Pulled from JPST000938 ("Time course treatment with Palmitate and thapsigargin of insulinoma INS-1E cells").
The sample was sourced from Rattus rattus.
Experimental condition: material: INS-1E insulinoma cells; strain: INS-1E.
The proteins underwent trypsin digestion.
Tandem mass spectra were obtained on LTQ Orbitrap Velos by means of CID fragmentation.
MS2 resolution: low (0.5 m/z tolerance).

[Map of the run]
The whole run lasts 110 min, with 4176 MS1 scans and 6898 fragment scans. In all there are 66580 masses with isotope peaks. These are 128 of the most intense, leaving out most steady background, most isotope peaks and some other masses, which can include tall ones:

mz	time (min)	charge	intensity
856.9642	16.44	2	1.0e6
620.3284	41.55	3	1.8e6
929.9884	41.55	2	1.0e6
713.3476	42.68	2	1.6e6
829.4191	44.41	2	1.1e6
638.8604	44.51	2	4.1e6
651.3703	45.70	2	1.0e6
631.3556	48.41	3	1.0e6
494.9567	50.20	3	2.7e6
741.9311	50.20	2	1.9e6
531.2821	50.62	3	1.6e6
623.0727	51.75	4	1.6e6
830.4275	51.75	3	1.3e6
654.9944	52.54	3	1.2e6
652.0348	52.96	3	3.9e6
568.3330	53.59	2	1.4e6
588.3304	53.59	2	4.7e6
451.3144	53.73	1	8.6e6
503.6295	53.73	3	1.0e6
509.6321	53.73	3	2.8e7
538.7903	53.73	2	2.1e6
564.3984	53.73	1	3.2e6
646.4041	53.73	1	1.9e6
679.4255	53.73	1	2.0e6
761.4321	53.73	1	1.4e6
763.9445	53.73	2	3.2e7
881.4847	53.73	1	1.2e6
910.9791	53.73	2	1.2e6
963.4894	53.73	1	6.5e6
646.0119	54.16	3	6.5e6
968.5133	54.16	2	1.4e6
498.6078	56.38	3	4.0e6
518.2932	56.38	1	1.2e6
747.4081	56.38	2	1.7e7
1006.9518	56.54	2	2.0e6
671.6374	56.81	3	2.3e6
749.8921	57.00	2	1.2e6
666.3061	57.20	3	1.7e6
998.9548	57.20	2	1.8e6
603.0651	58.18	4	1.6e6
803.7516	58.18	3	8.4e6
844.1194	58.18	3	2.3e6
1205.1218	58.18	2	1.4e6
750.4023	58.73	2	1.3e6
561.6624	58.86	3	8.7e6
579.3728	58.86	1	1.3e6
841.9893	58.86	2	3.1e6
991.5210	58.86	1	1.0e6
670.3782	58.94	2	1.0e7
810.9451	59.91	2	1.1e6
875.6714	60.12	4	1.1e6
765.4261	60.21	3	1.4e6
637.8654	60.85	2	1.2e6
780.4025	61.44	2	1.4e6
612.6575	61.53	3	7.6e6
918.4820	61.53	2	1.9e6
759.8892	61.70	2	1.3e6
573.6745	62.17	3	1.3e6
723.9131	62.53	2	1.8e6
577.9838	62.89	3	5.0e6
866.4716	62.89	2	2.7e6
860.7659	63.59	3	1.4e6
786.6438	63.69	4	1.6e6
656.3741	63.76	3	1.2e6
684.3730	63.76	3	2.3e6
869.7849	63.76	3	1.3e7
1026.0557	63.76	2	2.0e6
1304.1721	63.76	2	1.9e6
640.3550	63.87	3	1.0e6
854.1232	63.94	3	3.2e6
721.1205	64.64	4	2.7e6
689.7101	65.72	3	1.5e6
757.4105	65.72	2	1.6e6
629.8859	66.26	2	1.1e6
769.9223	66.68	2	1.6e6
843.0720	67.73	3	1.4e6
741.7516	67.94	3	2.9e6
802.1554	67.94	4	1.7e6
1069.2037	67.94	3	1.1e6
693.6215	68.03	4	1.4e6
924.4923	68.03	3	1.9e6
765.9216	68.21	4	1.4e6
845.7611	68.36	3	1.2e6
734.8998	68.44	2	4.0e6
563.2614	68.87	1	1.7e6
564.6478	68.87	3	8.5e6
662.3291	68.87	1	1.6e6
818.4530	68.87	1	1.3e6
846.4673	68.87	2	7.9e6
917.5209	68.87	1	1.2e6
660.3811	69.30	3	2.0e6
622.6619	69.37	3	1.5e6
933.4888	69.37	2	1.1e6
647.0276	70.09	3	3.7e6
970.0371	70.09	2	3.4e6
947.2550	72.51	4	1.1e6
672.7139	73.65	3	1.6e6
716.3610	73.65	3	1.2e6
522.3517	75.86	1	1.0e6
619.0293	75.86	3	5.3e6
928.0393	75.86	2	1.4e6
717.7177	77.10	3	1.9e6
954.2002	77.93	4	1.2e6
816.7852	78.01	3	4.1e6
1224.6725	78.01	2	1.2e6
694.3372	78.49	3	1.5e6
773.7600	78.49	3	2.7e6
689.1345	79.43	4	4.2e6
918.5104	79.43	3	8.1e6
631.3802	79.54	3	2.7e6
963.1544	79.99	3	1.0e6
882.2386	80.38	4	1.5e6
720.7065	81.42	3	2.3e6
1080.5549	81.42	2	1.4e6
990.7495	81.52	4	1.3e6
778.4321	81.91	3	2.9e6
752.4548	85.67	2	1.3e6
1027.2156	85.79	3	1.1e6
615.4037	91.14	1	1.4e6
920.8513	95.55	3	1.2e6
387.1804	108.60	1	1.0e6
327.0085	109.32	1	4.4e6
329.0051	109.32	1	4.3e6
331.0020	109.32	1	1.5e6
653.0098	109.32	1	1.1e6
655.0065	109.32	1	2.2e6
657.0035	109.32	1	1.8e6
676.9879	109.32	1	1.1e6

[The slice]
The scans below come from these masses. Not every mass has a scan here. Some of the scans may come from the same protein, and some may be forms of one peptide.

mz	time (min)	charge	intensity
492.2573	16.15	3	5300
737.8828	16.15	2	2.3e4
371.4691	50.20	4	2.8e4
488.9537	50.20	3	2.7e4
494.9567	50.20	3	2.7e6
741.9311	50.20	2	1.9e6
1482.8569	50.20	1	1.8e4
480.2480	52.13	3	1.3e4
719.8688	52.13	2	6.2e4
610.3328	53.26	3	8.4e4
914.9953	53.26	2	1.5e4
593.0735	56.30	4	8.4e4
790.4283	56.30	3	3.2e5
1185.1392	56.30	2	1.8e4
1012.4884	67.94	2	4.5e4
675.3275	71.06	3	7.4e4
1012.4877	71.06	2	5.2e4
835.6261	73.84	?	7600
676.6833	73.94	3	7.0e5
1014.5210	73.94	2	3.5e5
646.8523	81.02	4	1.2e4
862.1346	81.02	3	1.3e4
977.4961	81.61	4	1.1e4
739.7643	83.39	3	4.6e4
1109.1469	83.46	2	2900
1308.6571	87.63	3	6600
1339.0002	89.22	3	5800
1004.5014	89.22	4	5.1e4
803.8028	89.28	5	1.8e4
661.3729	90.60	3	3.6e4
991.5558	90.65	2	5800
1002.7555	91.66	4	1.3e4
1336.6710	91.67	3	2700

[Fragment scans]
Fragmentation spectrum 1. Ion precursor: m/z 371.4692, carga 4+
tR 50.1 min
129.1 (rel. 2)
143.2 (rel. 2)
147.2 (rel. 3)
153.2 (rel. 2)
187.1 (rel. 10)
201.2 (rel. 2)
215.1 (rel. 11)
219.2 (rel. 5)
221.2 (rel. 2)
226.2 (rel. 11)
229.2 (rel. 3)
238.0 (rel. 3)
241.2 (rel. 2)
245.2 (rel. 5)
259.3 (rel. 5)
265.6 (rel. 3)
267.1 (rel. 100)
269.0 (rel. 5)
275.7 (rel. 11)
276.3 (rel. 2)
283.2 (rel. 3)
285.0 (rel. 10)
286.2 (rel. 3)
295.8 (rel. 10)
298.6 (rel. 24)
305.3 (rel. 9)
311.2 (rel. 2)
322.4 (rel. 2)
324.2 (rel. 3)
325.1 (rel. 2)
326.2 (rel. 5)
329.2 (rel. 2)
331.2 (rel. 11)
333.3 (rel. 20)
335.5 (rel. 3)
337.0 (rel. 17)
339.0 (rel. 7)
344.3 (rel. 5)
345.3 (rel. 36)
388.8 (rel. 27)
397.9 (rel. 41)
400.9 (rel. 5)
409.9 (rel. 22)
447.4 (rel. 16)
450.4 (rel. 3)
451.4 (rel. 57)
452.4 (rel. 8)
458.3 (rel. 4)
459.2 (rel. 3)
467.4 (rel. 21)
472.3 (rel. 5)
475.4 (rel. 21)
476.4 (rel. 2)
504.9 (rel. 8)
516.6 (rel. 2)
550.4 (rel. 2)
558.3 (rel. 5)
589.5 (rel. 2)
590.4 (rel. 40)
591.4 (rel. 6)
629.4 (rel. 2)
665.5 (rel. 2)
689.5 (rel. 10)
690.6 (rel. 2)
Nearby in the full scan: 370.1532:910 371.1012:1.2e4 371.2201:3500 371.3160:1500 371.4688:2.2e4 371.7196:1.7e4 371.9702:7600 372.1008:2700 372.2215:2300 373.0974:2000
Assignments: y1 = 451.4 | y1(2+) = 226.2 | y2 = 550.4 | y2(2+) = 275.7 | y3 = 665.5 | y3(2+) = 333.3 | y4(2+) = 397.9 | y6(2+) = 504.9 | b2 = 475.4 | b3 = 590.4 | b4 = 689.5 | b4(2+) = 345.3 | b5(2+) = 409.9 | b6(2+) = 467.4 | y4-H2O(2+) = 388.8 | y5(2+) or a2 = 447.4 | y1+i = 452.4 | b2+i = 476.4 | b3+i = 591.4 | b4+i = 690.6
Plausible peptides:
#1 (itraq8)-GLDVEDVK(itraq8) (0.99)
Protein: Probable ATP-dependent RNA helicase DDX5 (Ddx5, A0A8I6G4Y3, Rattus norvegicus)

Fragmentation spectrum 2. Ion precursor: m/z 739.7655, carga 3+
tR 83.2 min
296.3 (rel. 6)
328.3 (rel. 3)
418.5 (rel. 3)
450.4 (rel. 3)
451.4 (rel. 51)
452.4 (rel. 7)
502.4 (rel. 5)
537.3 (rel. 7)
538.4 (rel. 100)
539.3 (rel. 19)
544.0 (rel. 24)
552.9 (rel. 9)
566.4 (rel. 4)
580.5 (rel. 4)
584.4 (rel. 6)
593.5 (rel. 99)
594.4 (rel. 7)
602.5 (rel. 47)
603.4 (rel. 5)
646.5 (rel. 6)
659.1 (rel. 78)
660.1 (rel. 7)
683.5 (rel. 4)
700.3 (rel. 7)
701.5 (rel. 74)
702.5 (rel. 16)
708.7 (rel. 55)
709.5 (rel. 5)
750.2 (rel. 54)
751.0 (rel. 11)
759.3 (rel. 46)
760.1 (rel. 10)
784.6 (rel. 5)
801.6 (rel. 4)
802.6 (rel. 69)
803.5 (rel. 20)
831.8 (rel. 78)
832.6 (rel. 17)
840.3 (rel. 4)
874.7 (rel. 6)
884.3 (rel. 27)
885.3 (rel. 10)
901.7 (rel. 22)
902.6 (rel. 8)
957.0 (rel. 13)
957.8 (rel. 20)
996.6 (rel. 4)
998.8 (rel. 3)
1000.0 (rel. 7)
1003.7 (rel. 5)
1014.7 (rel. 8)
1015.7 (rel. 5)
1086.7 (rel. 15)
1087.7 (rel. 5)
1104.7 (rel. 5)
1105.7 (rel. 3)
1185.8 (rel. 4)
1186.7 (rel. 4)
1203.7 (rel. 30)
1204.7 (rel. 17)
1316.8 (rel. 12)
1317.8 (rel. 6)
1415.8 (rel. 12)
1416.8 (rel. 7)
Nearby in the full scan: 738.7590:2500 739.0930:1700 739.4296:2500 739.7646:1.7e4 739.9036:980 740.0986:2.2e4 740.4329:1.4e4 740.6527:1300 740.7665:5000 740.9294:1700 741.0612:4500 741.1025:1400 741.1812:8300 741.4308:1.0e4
Assignments: y1 = 451.4 | y2 = 538.4 | y3 = 701.5 | y4 = 802.6 | y5 = 901.7 | y6 = 1014.7 | b1 = 418.5 | b3 = 646.5 | b5 = 874.7 | b6 = 1003.7 | b7 = 1104.7 | b7(2+) = 552.9 | b8 = 1203.7 | b8(2+) = 602.5 | b9 = 1316.8 | b9(2+) = 659.1 | b10 = 1415.8 | b10(2+) = 708.7 | b11(2+) = 759.3 | b13(2+) = 884.3 | y3-H2O = 683.5 | y4-H2O = 784.6 | y6-H2O = 996.6 | b7-H2O = 1086.7 | b7-H2O(2+) = 544.0 | b8-H2O = 1185.8 | b8-H2O(2+) = 593.5 | b11-H2O(2+) = 750.2 | b12-H2O(2+) = 831.8 | y1+i = 452.4 | y2+i = 539.3 | y3+i = 702.5 | y4+i = 803.5 | y5+i = 902.6 | y6+i = 1015.7 | b7-H2O+i = 1087.7 | b7+i = 1105.7 | b8-H2O+i = 1186.7 | b8+i = 1204.7 | b9+i = 1317.8 | b10+i = 1416.8
Plausible peptides:
#1 (itraq8)-LEVIDETVLVTYSK(itraq8) (0.99)
Protein: Cation-independent mannose-6-phosphate receptor (Igf2r, G3V824, Rattus norvegicus)

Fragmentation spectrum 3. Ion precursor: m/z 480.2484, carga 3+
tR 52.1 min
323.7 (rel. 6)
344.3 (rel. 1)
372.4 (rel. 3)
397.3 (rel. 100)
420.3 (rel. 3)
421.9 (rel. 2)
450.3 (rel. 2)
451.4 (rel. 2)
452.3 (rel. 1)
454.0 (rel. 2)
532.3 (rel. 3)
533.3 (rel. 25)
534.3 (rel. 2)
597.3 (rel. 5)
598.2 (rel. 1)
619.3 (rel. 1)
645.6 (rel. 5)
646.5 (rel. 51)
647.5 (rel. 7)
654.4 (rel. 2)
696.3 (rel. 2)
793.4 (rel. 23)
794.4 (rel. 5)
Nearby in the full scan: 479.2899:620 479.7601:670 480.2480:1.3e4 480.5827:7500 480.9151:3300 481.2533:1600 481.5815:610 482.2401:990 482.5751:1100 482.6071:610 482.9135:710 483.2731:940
Assignments: y3 = 450.3 | y4 = 597.3 | y5 = 696.3 | y6 = 793.4 | y6(2+) = 397.3 | y7(2+) = 454.0 | b1 = 420.3 | b2 = 533.3 | b3 = 646.5 | b4(2+) = 372.4 | b5(2+) = 421.9 | b2+i = 534.3 | y4+i = 598.2 | b3+i = 647.5 | y6+i = 794.4
Plausible peptides:
#1 (itraq8)-DLLPVM(ox)C(cam)DR (0.99)
Protein: Ubiquitin carboxyl-terminal hydrolase 7 (Usp7, A0A8I5ZZJ8, Rattus norvegicus)

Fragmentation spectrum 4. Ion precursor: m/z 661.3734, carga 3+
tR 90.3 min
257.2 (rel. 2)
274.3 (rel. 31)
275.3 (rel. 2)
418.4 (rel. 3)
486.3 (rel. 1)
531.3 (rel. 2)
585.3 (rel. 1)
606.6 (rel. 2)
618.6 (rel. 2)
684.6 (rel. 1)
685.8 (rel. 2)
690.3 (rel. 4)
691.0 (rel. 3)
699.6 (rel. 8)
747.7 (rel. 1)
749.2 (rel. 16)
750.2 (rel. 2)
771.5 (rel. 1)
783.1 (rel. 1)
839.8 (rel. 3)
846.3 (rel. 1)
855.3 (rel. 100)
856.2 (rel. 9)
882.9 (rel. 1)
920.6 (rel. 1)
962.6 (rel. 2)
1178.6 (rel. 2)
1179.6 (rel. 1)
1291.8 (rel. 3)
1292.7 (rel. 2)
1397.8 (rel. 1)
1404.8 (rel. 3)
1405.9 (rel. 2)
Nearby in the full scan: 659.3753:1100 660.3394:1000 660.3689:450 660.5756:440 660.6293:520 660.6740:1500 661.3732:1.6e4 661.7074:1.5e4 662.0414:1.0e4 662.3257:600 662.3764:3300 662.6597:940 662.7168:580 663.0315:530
Assignments: y2 = 274.3 | y4 = 486.3 | y7 = 771.5 | b1 = 418.4 | b8(2+) = 606.6 | b10 = 1397.8 | b10(2+) = 699.6 | b11(2+) = 749.2 | b13(2+) = 855.3 | b10-H2O(2+) = 690.3
Plausible peptides:
#1 (itraq8)-LISEILSESVVPDVR plus a sodium ion in place of a proton (+21.982 Da), site not determined (0.90)
Protein: SWI/SNF-related matrix-associated actin-dependent regulator of chromatin subfamily E member 1 (Smarce1, Q56A18, Rattus norvegicus)

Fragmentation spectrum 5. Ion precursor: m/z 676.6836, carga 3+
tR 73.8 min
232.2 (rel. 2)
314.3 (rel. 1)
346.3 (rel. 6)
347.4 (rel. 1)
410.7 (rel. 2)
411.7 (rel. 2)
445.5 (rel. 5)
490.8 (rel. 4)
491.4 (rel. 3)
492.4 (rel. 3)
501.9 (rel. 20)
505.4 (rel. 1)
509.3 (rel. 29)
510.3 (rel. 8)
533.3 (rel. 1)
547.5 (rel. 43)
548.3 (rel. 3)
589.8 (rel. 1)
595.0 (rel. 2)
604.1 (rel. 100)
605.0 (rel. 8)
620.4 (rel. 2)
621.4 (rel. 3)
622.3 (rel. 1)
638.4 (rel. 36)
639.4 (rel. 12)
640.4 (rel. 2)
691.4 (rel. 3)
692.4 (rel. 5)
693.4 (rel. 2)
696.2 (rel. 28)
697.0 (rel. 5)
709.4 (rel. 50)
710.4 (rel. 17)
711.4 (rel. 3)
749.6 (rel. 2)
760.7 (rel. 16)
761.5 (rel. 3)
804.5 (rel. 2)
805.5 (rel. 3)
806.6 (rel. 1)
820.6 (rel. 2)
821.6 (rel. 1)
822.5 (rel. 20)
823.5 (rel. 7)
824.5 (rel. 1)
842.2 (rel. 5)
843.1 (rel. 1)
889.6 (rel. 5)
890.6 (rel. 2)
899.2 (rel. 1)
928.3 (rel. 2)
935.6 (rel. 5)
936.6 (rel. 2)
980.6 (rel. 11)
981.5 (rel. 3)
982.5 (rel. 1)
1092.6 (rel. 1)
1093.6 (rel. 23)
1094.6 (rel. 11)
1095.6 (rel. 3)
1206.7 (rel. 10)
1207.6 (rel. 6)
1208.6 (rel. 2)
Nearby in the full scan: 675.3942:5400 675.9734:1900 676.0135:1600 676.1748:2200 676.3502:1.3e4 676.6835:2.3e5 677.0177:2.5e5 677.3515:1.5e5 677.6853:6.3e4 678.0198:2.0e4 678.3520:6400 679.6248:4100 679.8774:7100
Assignments: y3 = 346.3 | y4 = 509.3 | y5 = 638.4 | y6 = 709.4 | y7 = 822.5 | y8 = 935.6 | b5 = 820.6 | b6 = 980.6 | b6(2+) = 490.8 | b7 = 1093.6 | b7(2+) = 547.5 | b8 = 1206.7 | b8(2+) = 604.1 | b11(2+) = 760.7 | b12(2+) = 842.2 | y5-NH3 = 621.4 | y6-H2O = 691.4 | y6-NH3 = 692.4 | y7-NH3 = 805.5 | b10(2+) or y12-H2O(2+) = 696.2 | y4+i = 510.3 | y5-NH3+i = 622.3 | y5+i = 639.4 | y6-NH3+i = 693.4 | y6+i = 710.4 | y7-NH3+i = 806.6 | b5+i = 821.6 | y7+i = 823.5 | y8+i = 936.6 | b6+i = 981.5 | b7+i = 1094.6 | b8+i = 1207.6
Plausible peptides:
#1 (itraq8)-TVDEAC(cam)LLLAEYNGR (0.99)
Protein: Regulation of nuclear pre-mRNA domain-containing protein (Rprd1b, B5DEK0, Rattus norvegicus)

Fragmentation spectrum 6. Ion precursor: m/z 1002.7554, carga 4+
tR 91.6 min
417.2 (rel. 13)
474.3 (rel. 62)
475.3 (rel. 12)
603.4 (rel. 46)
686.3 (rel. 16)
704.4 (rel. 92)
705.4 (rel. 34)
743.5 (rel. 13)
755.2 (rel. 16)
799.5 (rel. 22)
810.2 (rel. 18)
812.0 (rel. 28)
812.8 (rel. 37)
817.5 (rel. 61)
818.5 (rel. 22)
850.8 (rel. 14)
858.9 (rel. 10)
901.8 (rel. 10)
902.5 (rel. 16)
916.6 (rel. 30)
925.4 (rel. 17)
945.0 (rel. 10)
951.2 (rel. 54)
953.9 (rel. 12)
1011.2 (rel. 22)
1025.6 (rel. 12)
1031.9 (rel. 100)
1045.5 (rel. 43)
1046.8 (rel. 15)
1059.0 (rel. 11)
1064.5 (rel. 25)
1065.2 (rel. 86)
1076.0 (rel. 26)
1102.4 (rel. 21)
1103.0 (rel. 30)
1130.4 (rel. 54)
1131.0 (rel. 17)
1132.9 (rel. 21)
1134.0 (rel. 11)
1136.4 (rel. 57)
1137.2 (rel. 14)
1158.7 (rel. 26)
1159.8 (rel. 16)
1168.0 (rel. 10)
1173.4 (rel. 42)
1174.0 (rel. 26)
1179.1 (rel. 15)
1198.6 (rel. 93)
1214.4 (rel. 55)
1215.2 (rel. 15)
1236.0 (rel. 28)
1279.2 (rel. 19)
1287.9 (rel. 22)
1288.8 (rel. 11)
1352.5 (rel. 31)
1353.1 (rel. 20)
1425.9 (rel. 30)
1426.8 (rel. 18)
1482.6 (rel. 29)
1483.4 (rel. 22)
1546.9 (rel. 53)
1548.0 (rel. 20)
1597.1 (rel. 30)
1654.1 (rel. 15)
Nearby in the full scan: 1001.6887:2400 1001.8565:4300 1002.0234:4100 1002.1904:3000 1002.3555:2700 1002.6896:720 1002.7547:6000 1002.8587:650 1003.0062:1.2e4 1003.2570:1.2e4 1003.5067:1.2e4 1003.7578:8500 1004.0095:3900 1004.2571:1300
Assignments: y3 = 417.2 | y4 = 474.3 | y5 = 603.4 | y6 = 704.4 | y7 = 817.5 | y8 = 916.6 | y9 = 1045.5 | y24(3+) = 951.2 | b4 = 743.5 | b11(2+) = 755.2 | b12(2+) = 812.0 | b15(2+) = 953.9 | b16(2+) = 1011.2 | b17(2+) = 1076.0 | b18(2+) = 1132.9 | b19(2+) = 1214.4 | b20(2+) = 1287.9 | b21(2+) = 1352.5 | b23(2+) = 1482.6 | b24(2+) = 1546.9 | y6-H2O = 686.3 | y7-H2O = 799.5 | y10 or b8 = 1158.7 | y24(2+) or b22(2+) = 1425.9 | y4+i = 475.3 | y6+i = 705.4 | y7+i = 818.5
Plausible peptides:
#1 (itraq8)-LVLLNM(ox)PGPPRNPEGDENYM(ox)EFLEVLTEGLER (0.98)
Protein: RCG27287, isoform CRA_a (Slc12a6, A6HP46, Rattus norvegicus)

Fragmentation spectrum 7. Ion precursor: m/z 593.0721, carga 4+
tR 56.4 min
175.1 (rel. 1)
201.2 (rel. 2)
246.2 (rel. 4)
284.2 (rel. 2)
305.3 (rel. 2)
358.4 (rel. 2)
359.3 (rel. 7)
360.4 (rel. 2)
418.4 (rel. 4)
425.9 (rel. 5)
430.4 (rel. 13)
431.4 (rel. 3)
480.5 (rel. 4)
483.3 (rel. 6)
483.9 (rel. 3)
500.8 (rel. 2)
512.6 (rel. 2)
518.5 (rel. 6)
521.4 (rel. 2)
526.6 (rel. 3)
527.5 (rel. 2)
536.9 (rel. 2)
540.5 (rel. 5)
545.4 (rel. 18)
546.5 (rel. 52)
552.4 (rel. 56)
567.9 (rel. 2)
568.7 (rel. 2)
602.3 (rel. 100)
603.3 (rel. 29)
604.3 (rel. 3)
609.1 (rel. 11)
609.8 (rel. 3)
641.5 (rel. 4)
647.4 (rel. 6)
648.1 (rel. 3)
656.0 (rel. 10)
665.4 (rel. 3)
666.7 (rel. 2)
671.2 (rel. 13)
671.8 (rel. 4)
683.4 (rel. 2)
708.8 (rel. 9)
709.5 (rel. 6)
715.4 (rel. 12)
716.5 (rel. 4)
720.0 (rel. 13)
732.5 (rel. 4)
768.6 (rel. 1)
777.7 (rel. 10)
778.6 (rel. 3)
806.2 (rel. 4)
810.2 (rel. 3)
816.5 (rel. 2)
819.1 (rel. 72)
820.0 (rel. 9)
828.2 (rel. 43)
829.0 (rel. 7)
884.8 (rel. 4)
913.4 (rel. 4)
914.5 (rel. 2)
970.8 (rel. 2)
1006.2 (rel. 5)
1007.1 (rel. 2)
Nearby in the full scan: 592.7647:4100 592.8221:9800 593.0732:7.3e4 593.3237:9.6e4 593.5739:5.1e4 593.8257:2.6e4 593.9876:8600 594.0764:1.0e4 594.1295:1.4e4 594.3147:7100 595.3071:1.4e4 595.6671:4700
Assignments: y2 = 246.2 | y3 = 359.3 | y4 = 430.4 | y5 = 545.4 | y6 = 602.3 | y7 = 715.4 | y7(2+) = 358.4 | y8 = 816.5 | b1 = 418.4 | b2(2+) = 425.9 | b6(2+) = 656.0 | b7(2+) = 720.0 | b8(2+) = 777.7 | b9(2+) = 828.2 | b10(2+) = 884.8 | b12(2+) = 970.8 | b13(2+) = 1006.2 | b9-H2O(2+) = 819.1 | y3+i = 360.4 | y4+i = 431.4 | y6+i = 603.3 | y7+i = 716.5
Plausible peptides:
#1 (itraq8)-LK(itraq8)DSEEQDTLGDALAR (0.99)
Protein: UTP20 small subunit processome component (Utp20, F1LXT3, Rattus norvegicus)

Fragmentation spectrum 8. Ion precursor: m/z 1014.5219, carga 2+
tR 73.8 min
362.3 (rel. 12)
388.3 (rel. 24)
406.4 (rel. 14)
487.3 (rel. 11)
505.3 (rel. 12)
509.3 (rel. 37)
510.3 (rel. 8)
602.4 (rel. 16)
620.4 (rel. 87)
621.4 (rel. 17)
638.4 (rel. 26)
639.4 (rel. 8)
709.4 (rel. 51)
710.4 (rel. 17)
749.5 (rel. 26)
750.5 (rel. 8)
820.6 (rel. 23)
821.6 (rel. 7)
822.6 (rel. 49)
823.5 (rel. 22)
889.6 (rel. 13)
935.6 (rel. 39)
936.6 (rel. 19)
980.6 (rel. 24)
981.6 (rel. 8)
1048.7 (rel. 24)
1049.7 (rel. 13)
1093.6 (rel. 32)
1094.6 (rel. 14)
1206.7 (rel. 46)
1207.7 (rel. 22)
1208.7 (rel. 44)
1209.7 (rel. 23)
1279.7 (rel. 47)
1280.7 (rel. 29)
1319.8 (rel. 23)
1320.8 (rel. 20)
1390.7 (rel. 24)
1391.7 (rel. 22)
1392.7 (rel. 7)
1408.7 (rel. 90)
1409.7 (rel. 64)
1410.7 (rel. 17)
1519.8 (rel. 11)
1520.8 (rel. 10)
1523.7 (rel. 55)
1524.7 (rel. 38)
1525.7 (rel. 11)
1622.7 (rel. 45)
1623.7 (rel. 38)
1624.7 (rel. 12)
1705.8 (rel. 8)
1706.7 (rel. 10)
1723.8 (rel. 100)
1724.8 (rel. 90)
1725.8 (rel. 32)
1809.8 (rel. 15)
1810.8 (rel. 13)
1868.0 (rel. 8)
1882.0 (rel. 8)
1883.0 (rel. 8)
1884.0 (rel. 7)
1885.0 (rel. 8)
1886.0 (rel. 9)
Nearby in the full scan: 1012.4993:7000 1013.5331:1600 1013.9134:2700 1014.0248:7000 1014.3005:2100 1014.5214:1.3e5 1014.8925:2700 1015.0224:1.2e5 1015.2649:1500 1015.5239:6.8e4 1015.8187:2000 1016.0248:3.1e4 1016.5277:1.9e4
Same neutral mass as scan 5, in a different charge state and at about the same time. Recurring here: scan 5's b6, b7, b8, y4, y5, y6, y7 and y8.
Assignments: y4 = 509.3 | y5 = 638.4 | y6 = 709.4 | y7 = 822.6 | y8 = 935.6 | y9 = 1048.7 | y10 = 1208.7 | y11 = 1279.7 | y12 = 1408.7 | y13 = 1523.7 | y14 = 1622.7 | b1 = 406.4 | b2 = 505.3 | b3 = 620.4 | b4 = 749.5 | b5 = 820.6 | b6 = 980.6 | b7 = 1093.6 | b8 = 1206.7 | b9 = 1319.8 | b11 = 1519.8 | b2-H2O = 487.3 | b3-H2O = 602.4 | y12-H2O or b10 = 1390.7 | y4+i = 510.3 | b3+i = 621.4 | y5+i = 639.4 | y6+i = 710.4 | b4+i = 750.5 | b5+i = 821.6 | y7+i = 823.5 | y8+i = 936.6 | b6+i = 981.6 | y9+i = 1049.7 | b7+i = 1094.6 | b8+i = 1207.7 | y10+i = 1209.7 | y11+i = 1280.7 | b9+i = 1320.8 | y12+i = 1409.7 | b11+i = 1520.8 | y13+i = 1524.7 | y14+i = 1623.7
Plausible peptides:
#1 (itraq8)-TVDEAC(cam)LLLAEYNGR (0.99)
Protein: Regulation of nuclear pre-mRNA domain-containing protein (Rprd1b, B5DEK0, Rattus norvegicus)

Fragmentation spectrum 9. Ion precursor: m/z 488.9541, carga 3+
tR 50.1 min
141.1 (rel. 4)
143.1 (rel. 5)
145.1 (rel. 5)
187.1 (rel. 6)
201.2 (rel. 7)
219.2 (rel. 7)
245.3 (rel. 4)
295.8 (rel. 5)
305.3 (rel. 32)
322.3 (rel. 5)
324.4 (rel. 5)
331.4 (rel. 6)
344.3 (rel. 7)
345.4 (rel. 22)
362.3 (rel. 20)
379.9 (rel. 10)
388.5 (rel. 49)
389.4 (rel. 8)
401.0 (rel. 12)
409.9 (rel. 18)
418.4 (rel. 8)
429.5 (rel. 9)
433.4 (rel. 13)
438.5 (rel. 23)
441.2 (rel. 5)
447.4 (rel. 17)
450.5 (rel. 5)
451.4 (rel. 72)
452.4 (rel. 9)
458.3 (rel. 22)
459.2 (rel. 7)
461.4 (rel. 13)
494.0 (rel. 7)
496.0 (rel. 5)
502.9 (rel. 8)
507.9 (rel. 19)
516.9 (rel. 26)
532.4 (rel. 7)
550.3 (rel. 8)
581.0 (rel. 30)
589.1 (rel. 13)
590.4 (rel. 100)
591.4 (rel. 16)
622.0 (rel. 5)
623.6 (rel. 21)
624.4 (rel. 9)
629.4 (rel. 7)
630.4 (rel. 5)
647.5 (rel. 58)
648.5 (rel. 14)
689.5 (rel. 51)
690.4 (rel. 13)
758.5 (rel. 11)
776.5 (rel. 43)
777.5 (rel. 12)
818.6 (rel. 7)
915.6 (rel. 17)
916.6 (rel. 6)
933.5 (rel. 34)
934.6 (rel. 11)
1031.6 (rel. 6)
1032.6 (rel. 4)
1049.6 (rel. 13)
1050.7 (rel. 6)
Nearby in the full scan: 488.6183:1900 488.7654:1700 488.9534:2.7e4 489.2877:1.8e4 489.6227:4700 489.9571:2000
Relative to scan 1, this peptide measures about 18.01 Da lighter. Shared peaks include that scan's b3, b4, b4(2+), b5(2+), y1 and y2. Shifted by that mass, divided by the ion's charge: scan 1's b6(2+) to 458.3, y3 to 647.5, y3(2+) to 324.4, y4(2+) to 388.5, y6(2+) to 496.0.
Assignments: y1 = 451.4 | y2 = 550.3 | y3 = 647.5 | y3(2+) = 324.4 | y4 = 776.5 | y4(2+) = 388.5 | y5(2+) = 438.5 | y6(2+) = 496.0 | b1 = 362.3 | b3 = 590.4 | b4 = 689.5 | b4(2+) = 345.4 | b5 = 818.6 | b5(2+) = 409.9 | b6 = 915.6 | b6(2+) = 458.3 | b7(2+) = 507.9 | y1-H2O = 433.4 | y2-H2O = 532.4 | y3-H2O = 629.4 | y4-H2O = 758.5 | y4-H2O(2+) = 379.9 | y5-H2O(2+) = 429.5 | b5-H2O(2+) = 401.0 | a2 = 447.4 | y1+i = 452.4 | b3+i = 591.4 | y3+i = 648.5 | b4+i = 690.4 | y4+i = 777.5 | b6+i = 916.6
Plausible peptides:
#1 (itraq8)-GLDVED(-h2o)VK(itraq8) (0.90)
Protein: Probable ATP-dependent RNA helicase DDX5 (Ddx5, A0A8I6G4Y3, Rattus norvegicus)

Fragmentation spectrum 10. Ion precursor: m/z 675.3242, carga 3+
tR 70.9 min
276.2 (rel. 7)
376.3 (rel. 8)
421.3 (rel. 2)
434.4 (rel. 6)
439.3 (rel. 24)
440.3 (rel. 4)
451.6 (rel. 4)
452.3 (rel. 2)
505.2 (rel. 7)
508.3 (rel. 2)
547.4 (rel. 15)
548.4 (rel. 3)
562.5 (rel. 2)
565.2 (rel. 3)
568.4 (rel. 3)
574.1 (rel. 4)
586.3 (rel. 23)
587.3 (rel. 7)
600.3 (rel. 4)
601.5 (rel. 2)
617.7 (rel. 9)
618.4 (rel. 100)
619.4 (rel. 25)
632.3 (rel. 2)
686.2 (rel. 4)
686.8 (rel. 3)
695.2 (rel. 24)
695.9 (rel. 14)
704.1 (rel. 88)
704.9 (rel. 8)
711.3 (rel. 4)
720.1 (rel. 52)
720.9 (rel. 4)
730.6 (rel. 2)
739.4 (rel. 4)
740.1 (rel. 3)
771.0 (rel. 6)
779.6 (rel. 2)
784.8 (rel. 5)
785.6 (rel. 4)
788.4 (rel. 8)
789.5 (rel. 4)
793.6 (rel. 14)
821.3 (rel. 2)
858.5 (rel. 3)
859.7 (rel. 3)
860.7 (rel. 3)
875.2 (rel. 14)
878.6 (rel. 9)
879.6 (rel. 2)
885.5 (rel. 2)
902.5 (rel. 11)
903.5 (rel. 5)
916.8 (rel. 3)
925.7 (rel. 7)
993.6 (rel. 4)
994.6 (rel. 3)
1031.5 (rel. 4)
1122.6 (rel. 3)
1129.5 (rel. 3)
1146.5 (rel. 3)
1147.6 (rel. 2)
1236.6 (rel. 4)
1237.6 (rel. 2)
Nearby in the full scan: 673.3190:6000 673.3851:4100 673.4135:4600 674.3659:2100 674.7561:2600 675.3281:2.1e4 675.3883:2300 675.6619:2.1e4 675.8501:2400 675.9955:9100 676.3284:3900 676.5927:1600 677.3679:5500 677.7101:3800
Assignments: y2 = 276.2 | y3 = 439.3 | y4 = 586.3 | y5 = 788.4 | y6 = 902.5 | y7 = 1031.5 | y8 = 1146.5 | y10(2+) = 704.1 | y11(2+) = 739.4 | b1 = 434.4 | b2 = 547.4 | b3 = 618.4 | b5 = 878.6 | b6 = 993.6 | b7 = 1122.6 | b8 = 1236.6 | b9(2+) = 720.1 | b10(2+) = 793.6 | b11(2+) = 875.2 | y3-H2O = 421.3 | y4-H2O = 568.4 | y6-NH3 = 885.5 | y8-NH3 = 1129.5 | y10-H2O(2+) or y10-NH3(2+) = 695.2 | y3+i = 440.3 | b2+i = 548.4 | y4+i = 587.3 | b3+i = 619.4 | y5+i = 789.5 | b5+i = 879.6 | y6+i = 903.5 | b6+i = 994.6 | y8+i = 1147.6 | b8+i = 1237.6
Plausible peptides:
#1 (itraq8)-ELAPYDENW(ox)FYTR (0.90)
Protein: Small ribosomal subunit protein eS19 (Rps19, P17074, Rattus norvegicus)

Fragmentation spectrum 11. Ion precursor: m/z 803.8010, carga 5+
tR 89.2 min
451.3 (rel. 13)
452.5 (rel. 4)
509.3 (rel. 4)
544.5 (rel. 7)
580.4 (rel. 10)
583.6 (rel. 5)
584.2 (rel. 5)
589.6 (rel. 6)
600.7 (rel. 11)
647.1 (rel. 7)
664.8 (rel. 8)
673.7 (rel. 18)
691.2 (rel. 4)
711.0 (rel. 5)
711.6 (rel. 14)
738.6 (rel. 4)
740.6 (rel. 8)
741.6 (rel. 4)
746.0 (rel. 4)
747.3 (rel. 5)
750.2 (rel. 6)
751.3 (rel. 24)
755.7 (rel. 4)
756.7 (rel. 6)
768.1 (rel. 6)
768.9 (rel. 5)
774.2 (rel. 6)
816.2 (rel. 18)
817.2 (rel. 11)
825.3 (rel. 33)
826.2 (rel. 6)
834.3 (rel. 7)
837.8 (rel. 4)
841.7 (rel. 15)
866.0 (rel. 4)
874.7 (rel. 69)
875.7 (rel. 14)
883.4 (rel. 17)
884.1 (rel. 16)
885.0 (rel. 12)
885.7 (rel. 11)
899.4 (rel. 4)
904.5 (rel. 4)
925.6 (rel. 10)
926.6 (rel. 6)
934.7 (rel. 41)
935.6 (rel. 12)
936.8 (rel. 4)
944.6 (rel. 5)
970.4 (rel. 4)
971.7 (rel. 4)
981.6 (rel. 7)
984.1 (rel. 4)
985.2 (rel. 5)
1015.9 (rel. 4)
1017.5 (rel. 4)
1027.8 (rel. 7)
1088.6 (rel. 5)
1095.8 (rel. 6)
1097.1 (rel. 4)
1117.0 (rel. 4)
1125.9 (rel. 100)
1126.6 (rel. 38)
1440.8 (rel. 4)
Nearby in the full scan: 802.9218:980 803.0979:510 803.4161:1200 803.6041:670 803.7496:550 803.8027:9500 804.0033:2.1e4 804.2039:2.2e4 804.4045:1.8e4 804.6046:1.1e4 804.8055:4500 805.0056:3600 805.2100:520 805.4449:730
Assignments: y1 = 451.3 | y2 = 580.4 | y3 = 740.6 | y5 = 925.6 | y6 = 1088.6 | y11(2+) = 841.7 | y13(2+) = 934.7 | y14(2+) = 984.1 | y15(2+) = 1027.8 | y17(2+) = 1125.9 | y27(3+) = 1126.6 | b5 = 904.5 | b6 = 1017.5 | b9(2+) = 673.7 | b13(2+) = 883.4 | b15(2+) = 981.6 | b13-H2O(2+) = 874.7 | y3+i = 741.6 | y5+i = 926.6
Plausible peptides:
#1 (itraq8)-DAFEHIVTQFSSVPVSVVSDSYDIYNAC(cam)EK(itraq8) (0.99)
Protein: Nicotinamide phosphoribosyltransferase (Nampt, Q80Z29, Rattus norvegicus)

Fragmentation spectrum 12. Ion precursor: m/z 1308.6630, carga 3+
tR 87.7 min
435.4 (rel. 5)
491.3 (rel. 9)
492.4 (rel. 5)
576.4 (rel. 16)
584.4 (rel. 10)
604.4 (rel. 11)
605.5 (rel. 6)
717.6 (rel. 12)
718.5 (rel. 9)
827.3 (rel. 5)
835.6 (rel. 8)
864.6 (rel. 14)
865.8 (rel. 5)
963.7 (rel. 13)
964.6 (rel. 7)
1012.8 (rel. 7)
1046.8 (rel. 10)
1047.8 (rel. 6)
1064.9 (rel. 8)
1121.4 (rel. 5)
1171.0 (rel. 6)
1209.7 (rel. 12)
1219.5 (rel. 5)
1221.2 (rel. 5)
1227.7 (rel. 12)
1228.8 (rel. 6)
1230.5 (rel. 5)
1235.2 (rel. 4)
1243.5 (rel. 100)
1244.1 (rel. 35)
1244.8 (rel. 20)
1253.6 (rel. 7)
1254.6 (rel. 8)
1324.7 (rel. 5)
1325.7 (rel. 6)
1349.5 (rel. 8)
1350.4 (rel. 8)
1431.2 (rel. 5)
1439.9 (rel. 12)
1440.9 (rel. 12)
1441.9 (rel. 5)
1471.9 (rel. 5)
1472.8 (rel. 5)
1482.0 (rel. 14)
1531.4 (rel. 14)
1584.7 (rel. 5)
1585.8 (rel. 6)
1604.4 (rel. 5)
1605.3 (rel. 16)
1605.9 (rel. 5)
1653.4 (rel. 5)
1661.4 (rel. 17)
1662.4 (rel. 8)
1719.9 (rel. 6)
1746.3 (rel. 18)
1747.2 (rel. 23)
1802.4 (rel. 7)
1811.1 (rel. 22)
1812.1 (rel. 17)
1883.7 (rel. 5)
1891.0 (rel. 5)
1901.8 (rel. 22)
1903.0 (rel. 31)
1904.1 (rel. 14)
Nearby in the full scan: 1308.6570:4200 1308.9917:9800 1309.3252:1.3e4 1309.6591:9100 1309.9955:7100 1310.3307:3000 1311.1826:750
Assignments: y7 = 835.6 | y10 = 1253.6 | y11 = 1324.7 | y13 = 1584.7 | y22(2+) = 1243.5 | y24(2+) = 1349.5 | y28(2+) = 1604.4 | y31(2+) = 1746.3 | b2 = 491.3 | b3 = 604.4 | b4 = 717.6 | b5 = 864.6 | b6 = 963.7 | b8 = 1227.7 | b10 = 1439.9 | b12(2+) = 827.3 | b18(2+) = 1121.4 | b19(2+) = 1171.0 | y5-NH3 = 584.4 | b8-H2O = 1209.7 | b15-NH3 = 1891.0 | b27-H2O(2+) = 1653.4 | a3 = 576.4 | b5+i = 865.8 | b8+i = 1228.8 | b10+i = 1440.9 | y13+i = 1585.8
Plausible peptides:
#1 (itraq8)-EGILFVTYPDGRPTGDAFVLFAC(cam)EEYAQNALR (0.90)
Protein: Epithelial splicing regulatory protein 1 (Esrp1, B2RYD2, Rattus norvegicus)

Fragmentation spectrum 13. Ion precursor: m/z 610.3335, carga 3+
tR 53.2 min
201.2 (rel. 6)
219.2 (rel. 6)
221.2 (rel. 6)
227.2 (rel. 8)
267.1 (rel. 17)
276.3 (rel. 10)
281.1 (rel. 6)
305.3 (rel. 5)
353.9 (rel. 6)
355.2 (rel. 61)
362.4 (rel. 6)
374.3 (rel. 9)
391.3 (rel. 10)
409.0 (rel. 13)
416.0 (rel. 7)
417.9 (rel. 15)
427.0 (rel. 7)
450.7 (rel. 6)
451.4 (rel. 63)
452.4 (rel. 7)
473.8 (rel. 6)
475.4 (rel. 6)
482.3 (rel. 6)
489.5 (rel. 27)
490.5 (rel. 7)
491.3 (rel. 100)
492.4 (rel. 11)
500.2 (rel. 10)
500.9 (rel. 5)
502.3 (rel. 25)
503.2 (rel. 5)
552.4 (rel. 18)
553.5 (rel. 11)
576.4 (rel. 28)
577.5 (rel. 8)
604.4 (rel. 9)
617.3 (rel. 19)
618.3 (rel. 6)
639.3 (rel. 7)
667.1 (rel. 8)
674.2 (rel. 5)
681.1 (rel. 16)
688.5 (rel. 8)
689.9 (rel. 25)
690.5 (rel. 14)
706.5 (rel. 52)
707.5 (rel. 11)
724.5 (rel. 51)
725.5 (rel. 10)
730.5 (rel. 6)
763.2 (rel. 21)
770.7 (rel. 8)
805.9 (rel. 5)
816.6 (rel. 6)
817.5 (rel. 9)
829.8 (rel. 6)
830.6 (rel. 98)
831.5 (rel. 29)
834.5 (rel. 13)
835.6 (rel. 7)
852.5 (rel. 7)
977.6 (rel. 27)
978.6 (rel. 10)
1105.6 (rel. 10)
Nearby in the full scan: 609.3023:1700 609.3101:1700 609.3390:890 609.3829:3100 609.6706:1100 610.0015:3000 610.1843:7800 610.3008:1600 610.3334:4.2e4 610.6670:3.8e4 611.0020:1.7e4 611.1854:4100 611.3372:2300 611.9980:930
Assignments: y1 = 451.4 | y2 = 552.4 | y3(2+) = 305.3 | y4 = 724.5 | y5 = 852.5 | y5(2+) = 427.0 | y6(2+) = 500.2 | b1 = 362.4 | b2 = 491.3 | b3 = 604.4 | b5 = 830.6 | b5(2+) = 416.0 | b6 = 977.6 | b6(2+) = 489.5 | b7 = 1105.6 | b9(2+) = 639.3 | b10(2+) = 689.9 | y4-H2O = 706.5 | y5-H2O(2+) = 417.9 | b10-H2O(2+) = 681.1 | a3 = 576.4 | y1+i = 452.4 | b2+i = 492.4 | y4+i = 725.5 | b5+i = 831.5 | b6+i = 978.6
Plausible peptides:
#1 (itraq8)-GELPEFQDGTK(itraq8) (0.99)
Protein: AH receptor-interacting protein (Aip, Q5FWY5, Rattus norvegicus)

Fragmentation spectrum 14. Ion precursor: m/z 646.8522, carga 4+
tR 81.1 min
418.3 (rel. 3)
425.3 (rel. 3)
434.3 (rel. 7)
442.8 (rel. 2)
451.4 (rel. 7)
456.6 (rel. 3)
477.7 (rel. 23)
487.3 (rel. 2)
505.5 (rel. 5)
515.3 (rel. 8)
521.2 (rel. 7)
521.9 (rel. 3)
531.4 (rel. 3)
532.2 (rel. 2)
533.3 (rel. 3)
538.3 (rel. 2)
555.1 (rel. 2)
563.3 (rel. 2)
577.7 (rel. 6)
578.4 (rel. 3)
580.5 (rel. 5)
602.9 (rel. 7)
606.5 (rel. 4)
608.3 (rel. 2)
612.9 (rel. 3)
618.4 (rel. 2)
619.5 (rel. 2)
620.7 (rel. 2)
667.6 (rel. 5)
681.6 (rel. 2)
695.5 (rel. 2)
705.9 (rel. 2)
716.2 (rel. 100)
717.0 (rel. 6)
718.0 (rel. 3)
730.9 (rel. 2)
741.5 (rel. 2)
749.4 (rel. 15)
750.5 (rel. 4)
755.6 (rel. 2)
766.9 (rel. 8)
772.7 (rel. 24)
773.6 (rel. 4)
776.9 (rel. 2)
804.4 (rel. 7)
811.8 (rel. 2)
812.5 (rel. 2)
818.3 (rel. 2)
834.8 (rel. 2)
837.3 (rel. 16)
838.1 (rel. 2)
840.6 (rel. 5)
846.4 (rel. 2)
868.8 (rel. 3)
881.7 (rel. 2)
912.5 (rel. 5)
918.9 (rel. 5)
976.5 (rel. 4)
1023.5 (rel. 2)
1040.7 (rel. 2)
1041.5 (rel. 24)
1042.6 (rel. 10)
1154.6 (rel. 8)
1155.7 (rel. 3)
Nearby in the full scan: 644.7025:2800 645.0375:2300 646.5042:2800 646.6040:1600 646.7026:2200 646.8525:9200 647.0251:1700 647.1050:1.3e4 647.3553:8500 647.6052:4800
Assignments: y4(2+) = 425.3 | y7(2+) = 602.9 | y8(2+) = 667.6 | y9(2+) = 716.2 | y9(3+) = 477.7 | y10(2+) = 772.7 | y11(2+) = 837.3 | b1 = 434.3 | b2 = 505.5 | b4 = 749.4 | b5 = 912.5 | b6 = 1041.5 | b7 = 1154.6 | b4+i = 750.5 | b6+i = 1042.6 | b7+i = 1155.7
Plausible peptides:
#1 (itraq8)-EAEDYELPEEILEK(itraq8)IR (0.99)
Protein: Disks large-associated protein 3 (Dlgap3, P97838, Rattus norvegicus)

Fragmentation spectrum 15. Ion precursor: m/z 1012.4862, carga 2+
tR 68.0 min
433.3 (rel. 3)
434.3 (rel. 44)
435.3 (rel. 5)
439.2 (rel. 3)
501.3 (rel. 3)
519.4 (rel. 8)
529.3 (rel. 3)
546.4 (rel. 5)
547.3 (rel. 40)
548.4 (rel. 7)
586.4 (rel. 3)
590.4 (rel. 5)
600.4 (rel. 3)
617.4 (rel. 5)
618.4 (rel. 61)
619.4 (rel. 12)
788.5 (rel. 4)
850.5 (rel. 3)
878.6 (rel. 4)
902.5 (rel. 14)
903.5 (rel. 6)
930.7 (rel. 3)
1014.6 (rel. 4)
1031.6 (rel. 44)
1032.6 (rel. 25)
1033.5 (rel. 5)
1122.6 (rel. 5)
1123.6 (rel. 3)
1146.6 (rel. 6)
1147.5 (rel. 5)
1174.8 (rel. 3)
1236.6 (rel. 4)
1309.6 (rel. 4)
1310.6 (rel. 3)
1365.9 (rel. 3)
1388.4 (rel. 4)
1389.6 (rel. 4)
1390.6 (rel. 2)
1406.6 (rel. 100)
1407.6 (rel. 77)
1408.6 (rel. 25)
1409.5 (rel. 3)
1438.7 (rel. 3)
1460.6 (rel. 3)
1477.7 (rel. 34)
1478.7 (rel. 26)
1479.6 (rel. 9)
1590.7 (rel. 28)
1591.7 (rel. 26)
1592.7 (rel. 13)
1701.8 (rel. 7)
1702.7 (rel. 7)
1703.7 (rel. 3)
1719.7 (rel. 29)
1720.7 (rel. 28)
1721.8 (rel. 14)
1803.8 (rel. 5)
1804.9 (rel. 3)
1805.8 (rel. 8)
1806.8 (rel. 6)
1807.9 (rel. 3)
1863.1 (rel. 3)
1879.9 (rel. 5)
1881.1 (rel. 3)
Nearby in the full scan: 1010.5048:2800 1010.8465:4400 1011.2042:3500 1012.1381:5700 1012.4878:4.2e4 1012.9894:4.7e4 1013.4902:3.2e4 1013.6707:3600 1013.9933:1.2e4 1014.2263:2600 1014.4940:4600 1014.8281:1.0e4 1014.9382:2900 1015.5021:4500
The same neutral mass as scan 10, in a different charge state, but 3 min earlier. The peaks in common include that scan's b7, b8, y3, y4, y5, y6, y7 and y8.
Assignments: y3 = 439.2 | y4 = 586.4 | y5 = 788.5 | y6 = 902.5 | y7 = 1031.6 | y8 = 1146.6 | y9 = 1309.6 | y10 = 1406.6 | y11 = 1477.7 | y12 = 1590.7 | b1 = 434.3 | b2 = 547.3 | b3 = 618.4 | b5 = 878.6 | b7 = 1122.6 | b8 = 1236.6 | b9 = 1438.7 | y7-NH3 = 1014.6 | y10-NH3 = 1389.6 | y11-NH3 = 1460.6 | b2-H2O = 529.3 | b3-H2O = 600.4 | a2 = 519.4 | a3 = 590.4 | a5 = 850.5 | b1+i = 435.3 | b2+i = 548.4 | b3+i = 619.4 | y6+i = 903.5 | y7+i = 1032.6 | b7+i = 1123.6 | y8+i = 1147.5 | y9+i = 1310.6 | y10-NH3+i = 1390.6 | y10+i = 1407.6 | y11+i = 1478.7 | y12+i = 1591.7
Plausible peptides:
#1 (itraq8)-ELAPYDENW(ox)FYTR (0.90)
Protein: Small ribosomal subunit protein eS19 (Rps19, P17074, Rattus norvegicus)

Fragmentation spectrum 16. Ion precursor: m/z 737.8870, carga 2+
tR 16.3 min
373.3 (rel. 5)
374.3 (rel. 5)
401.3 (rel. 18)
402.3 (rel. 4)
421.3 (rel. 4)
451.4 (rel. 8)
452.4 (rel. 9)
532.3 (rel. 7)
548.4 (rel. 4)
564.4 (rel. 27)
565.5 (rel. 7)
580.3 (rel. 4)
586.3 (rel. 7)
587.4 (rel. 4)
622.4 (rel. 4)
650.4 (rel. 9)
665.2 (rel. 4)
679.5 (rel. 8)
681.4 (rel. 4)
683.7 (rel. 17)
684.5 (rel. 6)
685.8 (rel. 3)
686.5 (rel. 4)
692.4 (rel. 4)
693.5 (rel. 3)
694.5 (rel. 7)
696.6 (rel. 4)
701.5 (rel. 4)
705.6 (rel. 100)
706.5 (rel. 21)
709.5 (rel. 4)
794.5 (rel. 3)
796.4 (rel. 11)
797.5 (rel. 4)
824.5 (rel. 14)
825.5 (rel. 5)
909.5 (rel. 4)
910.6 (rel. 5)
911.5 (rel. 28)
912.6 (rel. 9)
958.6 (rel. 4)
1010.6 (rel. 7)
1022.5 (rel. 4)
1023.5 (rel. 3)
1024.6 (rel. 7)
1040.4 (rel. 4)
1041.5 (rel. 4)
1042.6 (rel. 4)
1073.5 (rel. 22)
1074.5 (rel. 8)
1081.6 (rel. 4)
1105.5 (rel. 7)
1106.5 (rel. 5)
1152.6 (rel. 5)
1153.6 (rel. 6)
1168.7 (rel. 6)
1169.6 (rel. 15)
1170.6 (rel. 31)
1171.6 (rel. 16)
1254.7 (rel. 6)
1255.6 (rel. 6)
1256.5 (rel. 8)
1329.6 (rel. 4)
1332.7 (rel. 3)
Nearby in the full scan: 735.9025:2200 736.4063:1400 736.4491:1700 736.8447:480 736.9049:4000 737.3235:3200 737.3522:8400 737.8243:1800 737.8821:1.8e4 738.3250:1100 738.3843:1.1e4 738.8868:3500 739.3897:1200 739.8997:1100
Assignments: y1 = 451.4 | y2 = 564.4 | y3 = 679.5 | y4 = 794.5 | y6 = 1010.6 | b3 = 681.4 | b4 = 796.4 | b5 = 911.5 | b6 = 1024.6 | y2+i = 565.5 | b4+i = 797.5 | b5+i = 912.6
Plausible peptides:
#1 (itraq8)-C(cam)SEDDLK(itraq8) (0.90)
Protein: RNA binding motif protein 28 (Rbm28, D4A5K7, Rattus norvegicus)

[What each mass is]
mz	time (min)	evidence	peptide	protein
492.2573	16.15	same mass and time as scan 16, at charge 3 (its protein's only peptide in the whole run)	(itraq8)-C(cam)SEDDLK(itraq8)	Rbm28 (rests on one peptide)
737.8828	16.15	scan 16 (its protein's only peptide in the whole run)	(itraq8)-C(cam)SEDDLK(itraq8)	Rbm28 (rests on one peptide)
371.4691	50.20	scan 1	(itraq8)-GLDVEDVK(itraq8)	Ddx5
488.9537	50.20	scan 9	(itraq8)-GLDVED(-h2o)VK(itraq8)	Ddx5
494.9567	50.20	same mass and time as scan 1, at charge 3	(itraq8)-GLDVEDVK(itraq8)	Ddx5
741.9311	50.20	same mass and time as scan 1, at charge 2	(itraq8)-GLDVEDVK(itraq8)	Ddx5
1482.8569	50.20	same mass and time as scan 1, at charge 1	(itraq8)-GLDVEDVK(itraq8)	Ddx5
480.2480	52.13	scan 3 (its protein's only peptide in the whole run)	(itraq8)-DLLPVM(ox)C(cam)DR	Usp7 (rests on one peptide)
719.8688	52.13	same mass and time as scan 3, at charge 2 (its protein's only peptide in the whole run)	(itraq8)-DLLPVM(ox)C(cam)DR	Usp7 (rests on one peptide)
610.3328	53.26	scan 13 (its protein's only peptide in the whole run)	(itraq8)-GELPEFQDGTK(itraq8)	Aip (rests on one peptide)
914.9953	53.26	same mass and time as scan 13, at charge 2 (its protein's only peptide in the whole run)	(itraq8)-GELPEFQDGTK(itraq8)	Aip (rests on one peptide)
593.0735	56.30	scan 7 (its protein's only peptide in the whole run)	(itraq8)-LK(itraq8)DSEEQDTLGDALAR	Utp20 (rests on one peptide)
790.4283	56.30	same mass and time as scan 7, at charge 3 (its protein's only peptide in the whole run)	(itraq8)-LK(itraq8)DSEEQDTLGDALAR	Utp20 (rests on one peptide)
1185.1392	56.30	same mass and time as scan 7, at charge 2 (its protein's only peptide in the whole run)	(itraq8)-LK(itraq8)DSEEQDTLGDALAR	Utp20 (rests on one peptide)
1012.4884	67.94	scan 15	(itraq8)-ELAPYDENW(ox)FYTR	Rps19
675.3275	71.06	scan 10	(itraq8)-ELAPYDENW(ox)FYTR	Rps19
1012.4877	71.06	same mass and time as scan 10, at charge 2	(itraq8)-ELAPYDENW(ox)FYTR	Rps19
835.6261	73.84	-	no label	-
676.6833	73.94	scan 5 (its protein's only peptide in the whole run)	(itraq8)-TVDEAC(cam)LLLAEYNGR	Rprd1b (rests on one peptide)
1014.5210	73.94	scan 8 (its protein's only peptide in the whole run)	(itraq8)-TVDEAC(cam)LLLAEYNGR	Rprd1b (rests on one peptide)
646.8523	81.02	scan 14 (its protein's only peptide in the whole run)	(itraq8)-EAEDYELPEEILEK(itraq8)IR	Dlgap3 (rests on one peptide)
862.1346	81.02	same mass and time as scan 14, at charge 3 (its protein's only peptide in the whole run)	(itraq8)-EAEDYELPEEILEK(itraq8)IR	Dlgap3 (rests on one peptide)
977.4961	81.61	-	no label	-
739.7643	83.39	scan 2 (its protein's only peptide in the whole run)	(itraq8)-LEVIDETVLVTYSK(itraq8)	Igf2r (rests on one peptide)
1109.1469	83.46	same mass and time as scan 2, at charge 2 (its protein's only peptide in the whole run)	(itraq8)-LEVIDETVLVTYSK(itraq8)	Igf2r (rests on one peptide)
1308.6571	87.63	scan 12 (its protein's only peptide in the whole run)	(itraq8)-EGILFVTYPDGRPTGDAFVLFAC(cam)EEYAQNALR	Esrp1 (rests on one peptide)
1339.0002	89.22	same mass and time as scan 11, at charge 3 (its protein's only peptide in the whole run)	(itraq8)-DAFEHIVTQFSSVPVSVVSDSYDIYNAC(cam)EK(itraq8)	Nampt (rests on one peptide)
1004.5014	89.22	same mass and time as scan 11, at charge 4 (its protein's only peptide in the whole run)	(itraq8)-DAFEHIVTQFSSVPVSVVSDSYDIYNAC(cam)EK(itraq8)	Nampt (rests on one peptide)
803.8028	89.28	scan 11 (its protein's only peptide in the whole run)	(itraq8)-DAFEHIVTQFSSVPVSVVSDSYDIYNAC(cam)EK(itraq8)	Nampt (rests on one peptide)
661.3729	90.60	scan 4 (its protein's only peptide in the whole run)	(itraq8)-LISEILSESVVPDVR with a sodium ion in place of a proton (+21.982 Da); the site is not settled	Smarce1 (rests on one peptide)
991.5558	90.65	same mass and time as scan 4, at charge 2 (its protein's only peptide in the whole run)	(itraq8)-LISEILSESVVPDVR + a sodium ion in place of a proton (+21.982 Da) (site open)	Smarce1 (rests on one peptide)
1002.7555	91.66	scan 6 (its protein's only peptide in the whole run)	(itraq8)-LVLLNM(ox)PGPPRNPEGDENYM(ox)EFLEVLTEGLER	Slc12a6 (rests on one peptide)
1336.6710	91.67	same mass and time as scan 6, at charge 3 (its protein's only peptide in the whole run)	(itraq8)-LVLLNM(ox)PGPPRNPEGDENYM(ox)EFLEVLTEGLER	Slc12a6 (rests on one peptide)